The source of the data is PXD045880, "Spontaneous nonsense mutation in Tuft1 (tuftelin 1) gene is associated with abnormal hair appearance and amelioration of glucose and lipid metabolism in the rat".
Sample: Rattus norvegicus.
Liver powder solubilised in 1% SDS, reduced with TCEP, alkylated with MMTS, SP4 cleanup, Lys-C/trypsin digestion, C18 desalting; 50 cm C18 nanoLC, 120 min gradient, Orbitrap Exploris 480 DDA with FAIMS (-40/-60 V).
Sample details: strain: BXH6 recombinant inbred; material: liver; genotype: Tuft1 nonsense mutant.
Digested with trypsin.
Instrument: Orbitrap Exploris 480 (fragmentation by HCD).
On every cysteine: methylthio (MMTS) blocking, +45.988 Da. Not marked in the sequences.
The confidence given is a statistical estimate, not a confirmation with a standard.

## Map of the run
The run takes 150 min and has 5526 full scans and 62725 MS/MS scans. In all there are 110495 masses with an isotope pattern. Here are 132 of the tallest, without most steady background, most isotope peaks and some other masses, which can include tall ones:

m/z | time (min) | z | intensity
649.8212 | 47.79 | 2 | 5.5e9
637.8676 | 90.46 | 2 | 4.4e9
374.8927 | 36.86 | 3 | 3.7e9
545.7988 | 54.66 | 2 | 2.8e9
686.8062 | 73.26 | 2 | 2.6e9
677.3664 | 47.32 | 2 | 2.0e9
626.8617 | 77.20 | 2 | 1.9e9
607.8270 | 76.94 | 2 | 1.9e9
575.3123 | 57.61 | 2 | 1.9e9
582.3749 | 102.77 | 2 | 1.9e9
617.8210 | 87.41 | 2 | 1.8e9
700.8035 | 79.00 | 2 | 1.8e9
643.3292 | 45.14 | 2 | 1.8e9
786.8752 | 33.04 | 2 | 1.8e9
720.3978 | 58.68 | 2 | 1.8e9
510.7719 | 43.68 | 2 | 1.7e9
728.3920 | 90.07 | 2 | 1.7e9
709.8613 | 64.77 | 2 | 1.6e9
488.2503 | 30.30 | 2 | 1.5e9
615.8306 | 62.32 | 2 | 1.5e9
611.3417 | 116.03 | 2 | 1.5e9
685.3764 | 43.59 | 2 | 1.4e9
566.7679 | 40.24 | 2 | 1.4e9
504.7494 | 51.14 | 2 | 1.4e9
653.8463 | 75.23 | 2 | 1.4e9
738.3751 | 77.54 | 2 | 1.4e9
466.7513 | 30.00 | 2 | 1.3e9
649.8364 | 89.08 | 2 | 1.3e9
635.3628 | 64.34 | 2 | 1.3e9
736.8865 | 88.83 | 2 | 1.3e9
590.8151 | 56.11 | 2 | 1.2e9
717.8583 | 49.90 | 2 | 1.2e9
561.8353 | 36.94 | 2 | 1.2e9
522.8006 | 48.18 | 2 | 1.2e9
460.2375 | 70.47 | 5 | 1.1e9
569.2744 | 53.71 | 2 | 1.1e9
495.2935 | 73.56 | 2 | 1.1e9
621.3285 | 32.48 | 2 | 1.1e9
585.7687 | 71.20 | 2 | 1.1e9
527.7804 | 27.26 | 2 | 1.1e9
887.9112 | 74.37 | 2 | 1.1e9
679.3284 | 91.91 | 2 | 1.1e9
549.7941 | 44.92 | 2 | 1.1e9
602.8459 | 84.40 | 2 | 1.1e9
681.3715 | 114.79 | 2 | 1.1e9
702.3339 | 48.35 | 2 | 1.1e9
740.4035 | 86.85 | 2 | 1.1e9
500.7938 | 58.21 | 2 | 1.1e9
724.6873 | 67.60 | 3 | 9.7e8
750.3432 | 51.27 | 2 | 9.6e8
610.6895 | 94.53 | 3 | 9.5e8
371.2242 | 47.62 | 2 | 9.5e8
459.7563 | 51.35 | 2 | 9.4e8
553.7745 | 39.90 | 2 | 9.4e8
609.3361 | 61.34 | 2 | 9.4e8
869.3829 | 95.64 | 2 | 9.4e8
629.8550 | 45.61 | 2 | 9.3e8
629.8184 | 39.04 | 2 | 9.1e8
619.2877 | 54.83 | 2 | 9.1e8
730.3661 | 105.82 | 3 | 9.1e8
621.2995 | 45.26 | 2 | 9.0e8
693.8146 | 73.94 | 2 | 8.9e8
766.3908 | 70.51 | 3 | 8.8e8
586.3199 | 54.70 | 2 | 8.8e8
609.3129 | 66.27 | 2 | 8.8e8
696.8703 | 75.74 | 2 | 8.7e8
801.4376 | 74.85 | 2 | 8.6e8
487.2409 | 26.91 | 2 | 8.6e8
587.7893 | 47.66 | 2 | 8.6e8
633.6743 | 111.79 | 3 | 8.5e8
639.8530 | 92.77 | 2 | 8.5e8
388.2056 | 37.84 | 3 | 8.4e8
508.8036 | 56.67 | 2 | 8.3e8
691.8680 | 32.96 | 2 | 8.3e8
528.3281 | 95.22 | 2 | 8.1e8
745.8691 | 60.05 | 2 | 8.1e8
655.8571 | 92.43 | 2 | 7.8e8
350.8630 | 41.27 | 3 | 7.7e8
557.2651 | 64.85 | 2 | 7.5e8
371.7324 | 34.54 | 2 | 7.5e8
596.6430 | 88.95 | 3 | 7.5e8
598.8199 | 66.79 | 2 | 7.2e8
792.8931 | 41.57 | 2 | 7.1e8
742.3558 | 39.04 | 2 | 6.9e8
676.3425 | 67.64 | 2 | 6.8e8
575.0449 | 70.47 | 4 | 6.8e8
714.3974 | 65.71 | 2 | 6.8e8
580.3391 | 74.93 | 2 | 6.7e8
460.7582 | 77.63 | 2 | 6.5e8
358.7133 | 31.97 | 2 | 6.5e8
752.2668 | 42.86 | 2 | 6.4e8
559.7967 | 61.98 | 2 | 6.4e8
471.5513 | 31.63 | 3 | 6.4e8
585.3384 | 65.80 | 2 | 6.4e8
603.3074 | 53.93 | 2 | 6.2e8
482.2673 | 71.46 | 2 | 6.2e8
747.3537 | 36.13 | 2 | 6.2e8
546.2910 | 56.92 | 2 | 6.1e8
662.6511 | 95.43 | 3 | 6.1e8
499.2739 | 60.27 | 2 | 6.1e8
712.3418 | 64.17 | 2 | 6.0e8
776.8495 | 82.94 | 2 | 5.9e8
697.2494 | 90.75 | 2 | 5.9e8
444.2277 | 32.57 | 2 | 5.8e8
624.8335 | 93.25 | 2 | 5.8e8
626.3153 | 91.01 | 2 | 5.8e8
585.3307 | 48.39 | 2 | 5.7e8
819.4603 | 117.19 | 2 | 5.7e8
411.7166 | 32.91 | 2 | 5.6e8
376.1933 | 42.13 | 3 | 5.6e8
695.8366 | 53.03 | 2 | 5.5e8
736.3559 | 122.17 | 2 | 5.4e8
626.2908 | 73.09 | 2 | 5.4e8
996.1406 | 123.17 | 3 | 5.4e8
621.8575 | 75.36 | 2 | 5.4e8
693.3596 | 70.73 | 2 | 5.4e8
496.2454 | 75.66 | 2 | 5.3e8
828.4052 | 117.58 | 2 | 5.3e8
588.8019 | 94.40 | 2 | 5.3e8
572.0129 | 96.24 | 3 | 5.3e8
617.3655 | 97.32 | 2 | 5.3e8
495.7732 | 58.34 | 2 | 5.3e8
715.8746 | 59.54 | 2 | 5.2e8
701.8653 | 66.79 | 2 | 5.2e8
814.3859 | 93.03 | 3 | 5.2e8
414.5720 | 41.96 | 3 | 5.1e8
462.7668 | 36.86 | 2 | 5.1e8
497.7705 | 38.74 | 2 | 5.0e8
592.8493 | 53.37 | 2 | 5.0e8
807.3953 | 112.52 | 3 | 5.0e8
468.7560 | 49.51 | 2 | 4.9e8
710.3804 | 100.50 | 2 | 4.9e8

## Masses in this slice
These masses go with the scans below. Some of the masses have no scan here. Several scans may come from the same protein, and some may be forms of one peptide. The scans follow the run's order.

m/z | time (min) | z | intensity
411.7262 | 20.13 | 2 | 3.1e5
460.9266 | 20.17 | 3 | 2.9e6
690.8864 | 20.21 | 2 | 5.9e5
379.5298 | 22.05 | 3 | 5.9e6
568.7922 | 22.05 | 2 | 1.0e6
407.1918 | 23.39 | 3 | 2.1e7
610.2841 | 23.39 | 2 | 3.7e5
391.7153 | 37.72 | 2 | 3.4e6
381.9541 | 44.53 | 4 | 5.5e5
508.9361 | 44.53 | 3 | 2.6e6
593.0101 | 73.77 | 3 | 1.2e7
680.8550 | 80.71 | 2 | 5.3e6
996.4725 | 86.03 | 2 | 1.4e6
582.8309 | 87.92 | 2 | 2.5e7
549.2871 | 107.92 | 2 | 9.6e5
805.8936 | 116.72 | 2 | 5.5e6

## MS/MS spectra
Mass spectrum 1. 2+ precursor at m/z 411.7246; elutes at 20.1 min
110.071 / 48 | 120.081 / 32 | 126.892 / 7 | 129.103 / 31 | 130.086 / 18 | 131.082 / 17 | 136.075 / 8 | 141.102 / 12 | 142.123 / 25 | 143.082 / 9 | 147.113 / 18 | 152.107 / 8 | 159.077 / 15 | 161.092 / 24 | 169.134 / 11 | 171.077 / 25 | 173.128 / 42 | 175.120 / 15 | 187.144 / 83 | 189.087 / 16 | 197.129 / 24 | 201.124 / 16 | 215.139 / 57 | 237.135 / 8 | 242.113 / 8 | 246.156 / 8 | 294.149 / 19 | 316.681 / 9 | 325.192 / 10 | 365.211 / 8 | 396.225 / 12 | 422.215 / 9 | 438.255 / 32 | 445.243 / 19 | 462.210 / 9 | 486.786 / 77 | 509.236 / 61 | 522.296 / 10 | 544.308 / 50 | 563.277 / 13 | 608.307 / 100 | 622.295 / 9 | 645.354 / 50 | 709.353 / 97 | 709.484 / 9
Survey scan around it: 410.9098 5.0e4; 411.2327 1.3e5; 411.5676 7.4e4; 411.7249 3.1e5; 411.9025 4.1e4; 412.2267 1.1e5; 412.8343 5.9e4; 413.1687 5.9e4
Fragment annotation: y1 +K (147.113); y2 +M(ox) (294.149); y4 +SQ (509.236); y5 +V (608.307); y6 +T (709.353); b2 +IT (215.139); y1-H2O (129.103); y1-NH3 (130.086); y4-CH4SO (445.243); y5-CH4SO (544.308); y6-CH4SO (645.354); b2-H2O (197.129); a2 (187.144); int. TV-CO (173.128); int. TV (201.124)
Candidate: ITVSQM(ox)K
Est. probability: 0.99

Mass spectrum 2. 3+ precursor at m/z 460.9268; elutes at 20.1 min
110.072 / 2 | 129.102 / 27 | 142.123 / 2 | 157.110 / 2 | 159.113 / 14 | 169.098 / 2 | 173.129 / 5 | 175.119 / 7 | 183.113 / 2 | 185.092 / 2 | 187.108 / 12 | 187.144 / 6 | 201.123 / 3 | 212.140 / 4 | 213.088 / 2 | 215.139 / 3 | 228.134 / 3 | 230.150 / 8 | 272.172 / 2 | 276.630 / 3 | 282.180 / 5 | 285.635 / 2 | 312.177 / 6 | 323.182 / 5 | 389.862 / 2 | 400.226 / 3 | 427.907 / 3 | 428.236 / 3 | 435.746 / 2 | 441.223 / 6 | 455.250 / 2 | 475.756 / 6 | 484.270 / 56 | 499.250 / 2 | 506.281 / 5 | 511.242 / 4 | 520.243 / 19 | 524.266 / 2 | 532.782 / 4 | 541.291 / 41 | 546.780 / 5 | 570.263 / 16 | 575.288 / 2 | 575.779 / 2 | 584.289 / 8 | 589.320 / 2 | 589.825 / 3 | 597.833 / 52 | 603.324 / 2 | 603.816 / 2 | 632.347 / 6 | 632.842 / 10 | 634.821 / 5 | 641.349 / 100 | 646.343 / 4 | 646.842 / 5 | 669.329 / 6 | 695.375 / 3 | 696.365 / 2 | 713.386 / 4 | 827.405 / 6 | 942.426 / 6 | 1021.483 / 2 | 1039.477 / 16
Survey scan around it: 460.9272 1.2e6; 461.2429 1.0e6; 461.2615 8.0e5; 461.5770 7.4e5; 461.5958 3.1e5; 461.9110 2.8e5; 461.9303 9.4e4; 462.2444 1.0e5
Fragment annotation: y1 +R (175.119); y2 +P (272.172); y4 +PH (506.281); y6++ +HR (400.226); y7++ +A (435.746); y8++ +P (484.270); y9++ +N (541.291); y10++ +L (597.833); y11++ +S (641.349); b2 +VS (187.108); y1-H2O (157.110); y5-NH3++ (323.182); y8-NH3++ (475.756); y9-NH3++ (532.782); y10-NH3++ (589.320); y11-H2O++ (632.347); y11-NH3++ (632.842); b2-H2O (169.098); b3-H2O (282.180); a2 (159.113); precursor-NH3+++ (455.250); int. SL-CO (173.129); int. SL-H2O (183.113); int. SL (201.123); int. LN (228.134); int. PAHRPH (696.365); imm(H) (110.072); y10-NH3++ M+1 (589.825)
Candidate: VSLNPAHRPHPR
Est. probability: 0.99

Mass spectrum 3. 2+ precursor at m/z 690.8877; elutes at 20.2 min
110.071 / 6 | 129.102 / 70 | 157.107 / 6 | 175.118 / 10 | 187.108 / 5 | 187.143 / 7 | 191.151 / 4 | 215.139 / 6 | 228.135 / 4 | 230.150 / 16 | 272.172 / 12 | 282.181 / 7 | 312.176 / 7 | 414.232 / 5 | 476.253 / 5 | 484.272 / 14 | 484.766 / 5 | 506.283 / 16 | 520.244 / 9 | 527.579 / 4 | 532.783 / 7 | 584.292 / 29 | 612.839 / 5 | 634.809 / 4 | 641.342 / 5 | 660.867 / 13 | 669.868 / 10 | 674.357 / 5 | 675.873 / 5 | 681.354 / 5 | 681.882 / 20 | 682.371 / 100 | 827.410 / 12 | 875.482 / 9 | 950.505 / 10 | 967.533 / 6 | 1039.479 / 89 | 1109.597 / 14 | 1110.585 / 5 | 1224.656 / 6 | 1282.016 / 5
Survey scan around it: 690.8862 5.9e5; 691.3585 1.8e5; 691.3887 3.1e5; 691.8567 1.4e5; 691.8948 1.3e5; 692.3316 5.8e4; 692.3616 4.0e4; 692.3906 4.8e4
The same neutral mass as scan 2, at another charge and at about the same time. Shared peaks include scan 2's b2, y1, y2, y4, y8++ and y11++.
Fragment annotation: y1 +R (175.118); y2 +P (272.172); y4 +PH (506.283); y8 (967.533); y8++ (484.272); y11++ +SLN (641.342); b2 +VS (187.108); b4 +LN (414.232); b8 (875.482); b10 +PH (1109.597); y1-H2O (157.107); y8-NH3 (950.505); y9-NH3++ (532.783); b3-H2O (282.181); precursor-H2O++ (681.882); precursor-NH3++ (682.371); int. LN (228.135); imm(H) (110.071)
Candidate: VSLNPAHRPHPR
Est. probability: 0.99

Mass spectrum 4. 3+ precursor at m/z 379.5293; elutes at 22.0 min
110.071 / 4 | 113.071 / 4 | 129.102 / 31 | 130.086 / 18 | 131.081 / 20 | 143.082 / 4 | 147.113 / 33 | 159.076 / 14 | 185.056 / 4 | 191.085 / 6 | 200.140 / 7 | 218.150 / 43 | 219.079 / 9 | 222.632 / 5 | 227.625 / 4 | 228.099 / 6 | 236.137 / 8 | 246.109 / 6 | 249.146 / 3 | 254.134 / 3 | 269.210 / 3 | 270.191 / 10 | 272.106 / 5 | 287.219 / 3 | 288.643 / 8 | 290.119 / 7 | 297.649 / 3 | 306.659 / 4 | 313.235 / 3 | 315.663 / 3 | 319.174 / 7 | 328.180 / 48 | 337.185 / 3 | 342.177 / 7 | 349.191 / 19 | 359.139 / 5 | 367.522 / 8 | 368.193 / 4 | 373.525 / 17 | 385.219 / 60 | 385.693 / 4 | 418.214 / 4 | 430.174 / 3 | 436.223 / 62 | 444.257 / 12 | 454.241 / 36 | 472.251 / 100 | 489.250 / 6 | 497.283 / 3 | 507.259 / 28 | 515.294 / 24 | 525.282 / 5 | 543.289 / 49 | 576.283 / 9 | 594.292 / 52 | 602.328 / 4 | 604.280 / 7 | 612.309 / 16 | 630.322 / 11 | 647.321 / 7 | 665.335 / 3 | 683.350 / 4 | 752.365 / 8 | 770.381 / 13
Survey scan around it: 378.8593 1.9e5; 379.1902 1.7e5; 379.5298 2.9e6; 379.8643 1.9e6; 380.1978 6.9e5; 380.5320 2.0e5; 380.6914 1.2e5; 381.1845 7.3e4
Fragment annotation: y1 +K (147.113); y2 +A (218.150); y3 +M (349.191); y4 +S (436.223); y5 +A (507.259); y5++ (254.134); y6 +S (594.292); y6++ (297.649); y7 +A (665.335); y8 +S (752.365); b2 +RL (270.191); b3 +D (385.219); b4 +S (472.251); b5 +A (543.289); b6 +S (630.322); b6++ (315.663); y1-H2O (129.102); y1-NH3 (130.086); y2-H2O (200.140); y4-H2O (418.214); y5-H2O (489.250); y6-H2O (576.283); y6-H2O++ (288.643); y7-H2O (647.321); b3-NH3 (368.193); b4-H2O (454.241); b4-H2O++ (227.625); b5-H2O (525.282); b6-H2O (612.309); b6-H2O++ (306.659); b7-H2O (683.350); b7-H2O++ (342.177); b8-H2O (770.381); b8-H2O++ (385.693); a4 (444.257); a5 (515.294); a6 (602.328); precursor-H2O+++ (373.525); int. SA-CO (131.081); int. SA (159.076); int. SM-CO (191.085); int. SM (219.079); int. SAS-H2O (228.099); int. SAS (246.109); int. ASM-H2O (272.106); int. ASM (290.119)
Candidate: RLDSASASMAK
Est. probability: 0.99

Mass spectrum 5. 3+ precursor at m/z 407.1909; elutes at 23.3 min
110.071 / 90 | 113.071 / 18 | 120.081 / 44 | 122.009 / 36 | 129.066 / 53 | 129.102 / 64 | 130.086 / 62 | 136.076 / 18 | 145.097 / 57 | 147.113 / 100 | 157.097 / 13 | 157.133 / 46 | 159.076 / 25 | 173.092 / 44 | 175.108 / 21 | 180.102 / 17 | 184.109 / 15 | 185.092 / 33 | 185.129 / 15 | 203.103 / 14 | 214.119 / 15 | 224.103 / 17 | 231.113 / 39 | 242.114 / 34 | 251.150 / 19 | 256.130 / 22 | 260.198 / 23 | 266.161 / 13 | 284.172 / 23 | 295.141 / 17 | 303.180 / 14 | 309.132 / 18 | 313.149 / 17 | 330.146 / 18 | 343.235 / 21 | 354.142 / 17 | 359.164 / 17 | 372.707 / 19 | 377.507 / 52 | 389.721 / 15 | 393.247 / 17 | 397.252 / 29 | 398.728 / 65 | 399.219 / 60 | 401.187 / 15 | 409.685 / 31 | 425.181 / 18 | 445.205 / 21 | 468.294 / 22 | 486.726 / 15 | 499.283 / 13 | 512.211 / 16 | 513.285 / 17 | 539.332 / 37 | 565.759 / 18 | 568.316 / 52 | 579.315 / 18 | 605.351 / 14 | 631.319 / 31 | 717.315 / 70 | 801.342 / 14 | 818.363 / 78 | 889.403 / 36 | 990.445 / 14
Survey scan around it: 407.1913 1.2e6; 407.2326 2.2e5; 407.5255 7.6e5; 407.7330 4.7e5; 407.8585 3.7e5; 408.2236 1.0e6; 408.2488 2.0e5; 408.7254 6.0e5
Fragment annotation: y1 +K (147.113); y2 +I (260.198); y3 +H (397.252); y5 +GN (568.316); y6 +C (717.315); y6++ (359.164); y7 +T (818.363); y7++ (409.685); y8 +A (889.403); y8++ (445.205); y9 +T (990.445); b2 +AG (129.066); y1-H2O (129.102); y1-NH3 (130.086); y7-NH3 (801.342); y9-H2O++ (486.726); y11-H2O++ (565.759); b4-H2O (313.149); precursor-H2O+++ (401.187); int. GNH (309.132); imm(H) (110.071)
Candidate: AGTTATCGNHIK
Est. probability: 0.99

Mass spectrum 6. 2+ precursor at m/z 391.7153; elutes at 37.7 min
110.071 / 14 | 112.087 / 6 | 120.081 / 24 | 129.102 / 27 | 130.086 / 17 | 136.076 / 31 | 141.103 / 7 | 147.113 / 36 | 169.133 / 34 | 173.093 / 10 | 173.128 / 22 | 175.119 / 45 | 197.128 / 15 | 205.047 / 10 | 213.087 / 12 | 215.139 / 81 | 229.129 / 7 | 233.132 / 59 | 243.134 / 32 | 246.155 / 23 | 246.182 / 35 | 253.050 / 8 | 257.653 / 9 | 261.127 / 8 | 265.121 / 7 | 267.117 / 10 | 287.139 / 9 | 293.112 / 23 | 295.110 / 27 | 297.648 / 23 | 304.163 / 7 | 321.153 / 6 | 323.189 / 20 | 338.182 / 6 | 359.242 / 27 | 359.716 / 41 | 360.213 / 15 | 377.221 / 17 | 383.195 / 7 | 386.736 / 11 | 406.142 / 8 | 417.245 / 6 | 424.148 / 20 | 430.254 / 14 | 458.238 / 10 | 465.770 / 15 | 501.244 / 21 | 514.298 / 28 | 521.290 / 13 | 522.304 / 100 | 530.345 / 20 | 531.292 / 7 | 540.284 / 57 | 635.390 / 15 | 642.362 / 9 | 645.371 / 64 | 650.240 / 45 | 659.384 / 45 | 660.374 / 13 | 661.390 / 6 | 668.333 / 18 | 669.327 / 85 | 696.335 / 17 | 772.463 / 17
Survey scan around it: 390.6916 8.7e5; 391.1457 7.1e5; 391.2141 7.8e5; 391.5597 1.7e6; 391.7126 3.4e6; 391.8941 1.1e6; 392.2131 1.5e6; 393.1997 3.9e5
Fragment annotation: nothing assigned
Candidate: unassigned

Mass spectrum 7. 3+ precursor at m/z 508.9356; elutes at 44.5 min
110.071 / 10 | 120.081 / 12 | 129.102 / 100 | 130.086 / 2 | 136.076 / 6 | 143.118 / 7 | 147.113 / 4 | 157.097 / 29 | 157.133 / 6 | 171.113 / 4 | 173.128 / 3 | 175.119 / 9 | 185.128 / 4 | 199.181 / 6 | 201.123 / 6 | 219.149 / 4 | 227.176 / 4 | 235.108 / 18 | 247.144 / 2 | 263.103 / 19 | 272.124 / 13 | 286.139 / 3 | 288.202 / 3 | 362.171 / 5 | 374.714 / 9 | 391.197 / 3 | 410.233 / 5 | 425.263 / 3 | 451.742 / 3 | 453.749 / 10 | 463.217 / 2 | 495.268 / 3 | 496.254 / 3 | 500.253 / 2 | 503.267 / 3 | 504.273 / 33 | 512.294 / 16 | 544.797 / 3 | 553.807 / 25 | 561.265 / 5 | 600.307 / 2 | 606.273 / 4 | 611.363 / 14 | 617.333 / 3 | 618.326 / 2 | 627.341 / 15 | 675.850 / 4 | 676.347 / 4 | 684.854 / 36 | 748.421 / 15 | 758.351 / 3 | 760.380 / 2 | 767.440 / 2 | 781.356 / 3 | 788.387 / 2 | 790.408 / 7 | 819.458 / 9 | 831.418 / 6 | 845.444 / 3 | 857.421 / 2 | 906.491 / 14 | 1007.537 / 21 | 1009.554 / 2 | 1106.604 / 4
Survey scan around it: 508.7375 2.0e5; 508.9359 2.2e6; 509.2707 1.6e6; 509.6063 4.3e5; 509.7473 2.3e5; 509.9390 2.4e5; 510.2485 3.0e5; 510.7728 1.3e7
Fragment annotation: y1 +R (175.119); y2 +L (288.202); y3 +H (425.263); y4 +S (512.294); y5 +V (611.363); y6 +H (748.421); y6++ (374.714); y7 +A (819.458); y7++ (410.233); y8 +S (906.491); y8++ (453.749); y9 +T (1007.537); y9++ (504.273); y10 +V (1106.604); y10++ (553.807); y11++ +F (627.341); y12++ +D (684.854); b2 +GV (157.097); b3 +D (272.124); b13++ (675.850); y4-NH3 (495.268); y10-H2O++ (544.797); y12-NH3++ (676.347); b5-H2O (500.253); a2 (129.102); int. VT-CO (173.128); int. VT (201.123); int. FV-CO (219.149); int. DF-CO (235.108); int. FV (247.144); int. DF (263.103); int. VDF (362.171); int. DFVT (463.217); imm(H) (110.071); imm(F) (120.081)
Candidate: GVDFVTSAHVSHLR
Est. probability: 0.99

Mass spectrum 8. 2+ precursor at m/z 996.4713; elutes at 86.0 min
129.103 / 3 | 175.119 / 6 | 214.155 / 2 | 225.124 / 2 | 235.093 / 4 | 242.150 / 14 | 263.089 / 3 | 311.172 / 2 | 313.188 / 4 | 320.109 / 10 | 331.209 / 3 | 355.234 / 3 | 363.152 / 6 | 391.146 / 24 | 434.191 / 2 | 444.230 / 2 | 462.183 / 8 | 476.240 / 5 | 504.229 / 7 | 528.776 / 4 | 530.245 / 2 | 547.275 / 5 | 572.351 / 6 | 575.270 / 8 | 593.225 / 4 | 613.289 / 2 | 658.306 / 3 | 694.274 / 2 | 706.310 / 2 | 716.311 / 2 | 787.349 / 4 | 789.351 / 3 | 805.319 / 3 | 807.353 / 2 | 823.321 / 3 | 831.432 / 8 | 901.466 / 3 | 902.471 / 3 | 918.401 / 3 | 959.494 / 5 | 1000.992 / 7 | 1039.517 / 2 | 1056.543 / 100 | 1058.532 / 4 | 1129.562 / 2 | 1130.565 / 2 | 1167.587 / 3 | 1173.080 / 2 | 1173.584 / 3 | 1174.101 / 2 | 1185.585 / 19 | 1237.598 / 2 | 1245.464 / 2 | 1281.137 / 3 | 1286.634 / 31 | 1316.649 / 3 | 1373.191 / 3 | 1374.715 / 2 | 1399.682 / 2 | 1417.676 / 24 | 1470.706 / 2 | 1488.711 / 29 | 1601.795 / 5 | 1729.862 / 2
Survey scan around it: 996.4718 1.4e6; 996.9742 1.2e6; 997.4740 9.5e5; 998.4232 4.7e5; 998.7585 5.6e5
Fragment annotation: y1 +R (175.119); y3 +GV (331.209); y5 +LQ (572.351); y8 +GSD (831.432); y9 +A (902.471); y10 +G (959.494); y11 +P (1056.543); y11++ (528.776); y12 +E (1185.585); y13 +T (1286.634); y14 +M (1417.676); y15 +A (1488.711); y16 +I (1601.795); y18 +GA (1729.862); b2 +CI (263.089); b3 +G (320.109); b4 +A (391.146); b5 +I (504.229); b6 +A (575.270); b7 +M (706.310); b8 +T (807.353); y11-NH3 (1039.517); y15-H2O (1470.706); b8-H2O (789.351); a2 (235.093); a4 (363.152); a6 (547.275); int. LQ-CO (214.155); int. LQ (242.150); int. GAIA (313.188); int. IGAI (355.234)
Candidate: CIGAIAMTEPGAGSDLQGVR
Est. probability: 0.99

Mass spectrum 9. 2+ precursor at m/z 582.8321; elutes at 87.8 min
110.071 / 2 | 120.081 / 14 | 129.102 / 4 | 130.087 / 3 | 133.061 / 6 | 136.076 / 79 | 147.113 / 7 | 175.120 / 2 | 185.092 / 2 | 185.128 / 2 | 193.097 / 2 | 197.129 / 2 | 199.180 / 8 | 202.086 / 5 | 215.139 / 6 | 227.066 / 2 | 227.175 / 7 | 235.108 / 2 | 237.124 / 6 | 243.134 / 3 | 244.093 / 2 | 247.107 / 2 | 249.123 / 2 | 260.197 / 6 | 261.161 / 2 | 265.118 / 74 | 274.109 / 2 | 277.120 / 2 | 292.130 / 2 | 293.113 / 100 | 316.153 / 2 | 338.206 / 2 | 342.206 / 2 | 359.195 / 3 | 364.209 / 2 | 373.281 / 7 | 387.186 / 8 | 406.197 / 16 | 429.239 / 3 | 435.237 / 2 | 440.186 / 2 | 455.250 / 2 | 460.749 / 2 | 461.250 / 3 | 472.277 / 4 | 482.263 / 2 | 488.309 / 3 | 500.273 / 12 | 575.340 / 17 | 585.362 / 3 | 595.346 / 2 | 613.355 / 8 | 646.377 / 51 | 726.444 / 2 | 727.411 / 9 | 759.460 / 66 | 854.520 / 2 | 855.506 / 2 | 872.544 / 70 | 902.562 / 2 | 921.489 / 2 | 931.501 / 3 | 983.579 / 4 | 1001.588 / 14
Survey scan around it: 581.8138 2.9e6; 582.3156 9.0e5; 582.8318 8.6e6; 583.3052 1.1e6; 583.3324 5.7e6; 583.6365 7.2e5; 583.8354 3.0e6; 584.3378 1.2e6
Fragment annotation: y1 +K (147.113); y2 +L (260.197); y3 +L (373.281); y4 +D (488.309); y5 +S (575.340); y6 +A (646.377); y7 +L (759.460); y8 +I (872.544); y9 +E (1001.588); b2 +YE (293.113); b3 +I (406.197); y1-H2O (129.102); y1-NH3 (130.087); y9-H2O (983.579); a2 (265.118); int. LA (185.128); int. IL-CO (199.180); int. EI-CO (215.139); int. IL (227.175); int. EI (243.134); int. LASD (387.186); imm(Y) (136.076)
Candidate: YEILASDLLK
Est. probability: 0.99

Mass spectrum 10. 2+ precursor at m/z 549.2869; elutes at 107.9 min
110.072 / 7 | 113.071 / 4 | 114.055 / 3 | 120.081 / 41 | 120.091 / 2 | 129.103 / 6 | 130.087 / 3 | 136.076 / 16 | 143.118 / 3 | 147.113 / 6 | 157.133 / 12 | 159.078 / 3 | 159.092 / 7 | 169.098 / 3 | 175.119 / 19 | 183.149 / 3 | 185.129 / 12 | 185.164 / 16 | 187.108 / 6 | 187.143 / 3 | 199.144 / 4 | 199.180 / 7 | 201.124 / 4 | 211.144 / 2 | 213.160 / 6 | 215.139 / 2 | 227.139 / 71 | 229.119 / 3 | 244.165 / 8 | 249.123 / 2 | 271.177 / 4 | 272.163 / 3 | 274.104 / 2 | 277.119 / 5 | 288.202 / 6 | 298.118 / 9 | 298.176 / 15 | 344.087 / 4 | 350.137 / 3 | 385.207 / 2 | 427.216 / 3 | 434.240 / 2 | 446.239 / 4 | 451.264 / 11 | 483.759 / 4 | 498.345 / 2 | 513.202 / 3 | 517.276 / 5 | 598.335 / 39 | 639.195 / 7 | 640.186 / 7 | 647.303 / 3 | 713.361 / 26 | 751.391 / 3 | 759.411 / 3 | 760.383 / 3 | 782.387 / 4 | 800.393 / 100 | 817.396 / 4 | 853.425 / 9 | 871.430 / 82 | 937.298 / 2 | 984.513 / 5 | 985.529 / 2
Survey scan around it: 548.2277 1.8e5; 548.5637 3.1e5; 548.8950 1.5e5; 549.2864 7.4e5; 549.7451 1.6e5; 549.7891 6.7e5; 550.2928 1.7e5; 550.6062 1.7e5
Fragment annotation: y1 +R (175.119); y2 +L (288.202); y3 +Y (451.264); y4 +F (598.335); y5 +D (713.361); y6 +S (800.393); y7 +A (871.430); y8 +L (984.513); b1 +(ac)-A (114.055); b2 +L (227.139); b3 +A (298.176); b4 +S (385.207); b6 +DF (647.303); y2-NH3 (271.177); y3-NH3 (434.240); y6-H2O (782.387); y7-H2O (853.425); y7-H2O++ (427.216); y8-H2O++ (483.759); a2 (199.144); int. LA-CO (157.133); int. AS (159.078); int. LA (185.129); int. LAS (272.163); int. ASD (274.104); int. SDF (350.137); imm(F) (120.081); imm(Y) (136.076)
Candidate: (ac)-ALASDFYLR
Est. probability: 0.99

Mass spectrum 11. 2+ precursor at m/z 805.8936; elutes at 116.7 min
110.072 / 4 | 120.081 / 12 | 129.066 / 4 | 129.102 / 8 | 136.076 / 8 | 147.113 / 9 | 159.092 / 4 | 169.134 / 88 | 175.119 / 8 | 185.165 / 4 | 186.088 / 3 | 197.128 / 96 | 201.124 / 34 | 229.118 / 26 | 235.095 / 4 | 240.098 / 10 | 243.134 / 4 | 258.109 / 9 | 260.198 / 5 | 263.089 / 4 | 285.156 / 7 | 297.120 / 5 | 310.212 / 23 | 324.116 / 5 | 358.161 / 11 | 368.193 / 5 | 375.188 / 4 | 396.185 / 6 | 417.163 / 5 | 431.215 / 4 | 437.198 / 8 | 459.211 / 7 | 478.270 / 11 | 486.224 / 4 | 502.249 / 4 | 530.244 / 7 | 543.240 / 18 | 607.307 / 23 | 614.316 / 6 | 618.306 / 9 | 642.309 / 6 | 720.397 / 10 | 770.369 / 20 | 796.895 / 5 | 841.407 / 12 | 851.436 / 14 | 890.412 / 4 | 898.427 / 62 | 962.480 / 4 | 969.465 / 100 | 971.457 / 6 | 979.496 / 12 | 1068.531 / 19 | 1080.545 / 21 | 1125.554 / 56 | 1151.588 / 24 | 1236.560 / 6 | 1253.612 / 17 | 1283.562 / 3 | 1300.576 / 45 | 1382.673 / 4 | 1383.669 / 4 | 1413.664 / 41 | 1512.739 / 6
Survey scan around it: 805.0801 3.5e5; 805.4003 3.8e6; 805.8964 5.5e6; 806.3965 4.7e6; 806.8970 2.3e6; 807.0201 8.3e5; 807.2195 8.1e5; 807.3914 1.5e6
Fragment annotation: y1 +R (175.119); y2 +C (324.116); y3 +L (437.198); y5 +GL (607.307); y8 +GAY (898.427); y9 +A (969.465); y10 +V (1068.531); y11 +G (1125.554); y12 +Q (1253.612); b2 +DL (229.118); b3 +E (358.161); b4 +Q (486.224); b5 +G (543.240); b6 +V (642.309); b8 +AG (770.369); b9 +A (841.407); a2 (201.124); a6 (614.316); int. AG (129.066); int. QG (186.088); int. LC-CO (235.095); int. EQ-H2O (240.098); int. LE (243.134); int. EQ (258.109); int. LC (263.089); int. QGV (285.156); imm(Y) (136.076)
Candidate: DLEQGVAGAYGLLCR
Est. probability: 0.99

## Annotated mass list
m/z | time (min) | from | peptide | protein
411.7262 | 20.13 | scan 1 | ITVSQM(ox)K | Frrs1
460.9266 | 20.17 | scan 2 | VSLNPAHRPHPR | Coro7
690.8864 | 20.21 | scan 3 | VSLNPAHRPHPR | Coro7
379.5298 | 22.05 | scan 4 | RLDSASASMAK | Acadl
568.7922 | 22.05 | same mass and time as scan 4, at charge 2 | RLDSASASMAK | Acadl
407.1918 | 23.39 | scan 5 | AGTTATCGNHIK | Coro7
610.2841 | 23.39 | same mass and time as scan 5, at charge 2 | AGTTATCGNHIK | Coro7
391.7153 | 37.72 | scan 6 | unassigned | -
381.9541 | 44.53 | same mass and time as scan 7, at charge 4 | GVDFVTSAHVSHLR | Tmem53
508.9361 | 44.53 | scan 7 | GVDFVTSAHVSHLR | Tmem53
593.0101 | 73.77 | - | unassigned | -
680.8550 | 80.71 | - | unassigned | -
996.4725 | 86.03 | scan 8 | CIGAIAMTEPGAGSDLQGVR | Acadl
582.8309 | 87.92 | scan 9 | YEILASDLLK | Ugt1a6
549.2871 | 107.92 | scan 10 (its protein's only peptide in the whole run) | (ac)-ALASDFYLR | Magohb (rests on one peptide)
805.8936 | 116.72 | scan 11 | DLEQGVAGAYGLLCR | RCG54768, isoform CRA_b (A6IJ79)

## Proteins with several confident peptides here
- Scans 2, 3 and 5: 2 peptides of Coronin-7 (Coro7, O35828). These scans cover residues 28-39 and 383-394 of its 922 residues.
- Scans 4 and 8: 2 peptides of Long-chain specific acyl-CoA dehydrogenase, mitochondrial (Acadl, P15650). These scans cover residues 166-185 and 359-369 of its 430 residues.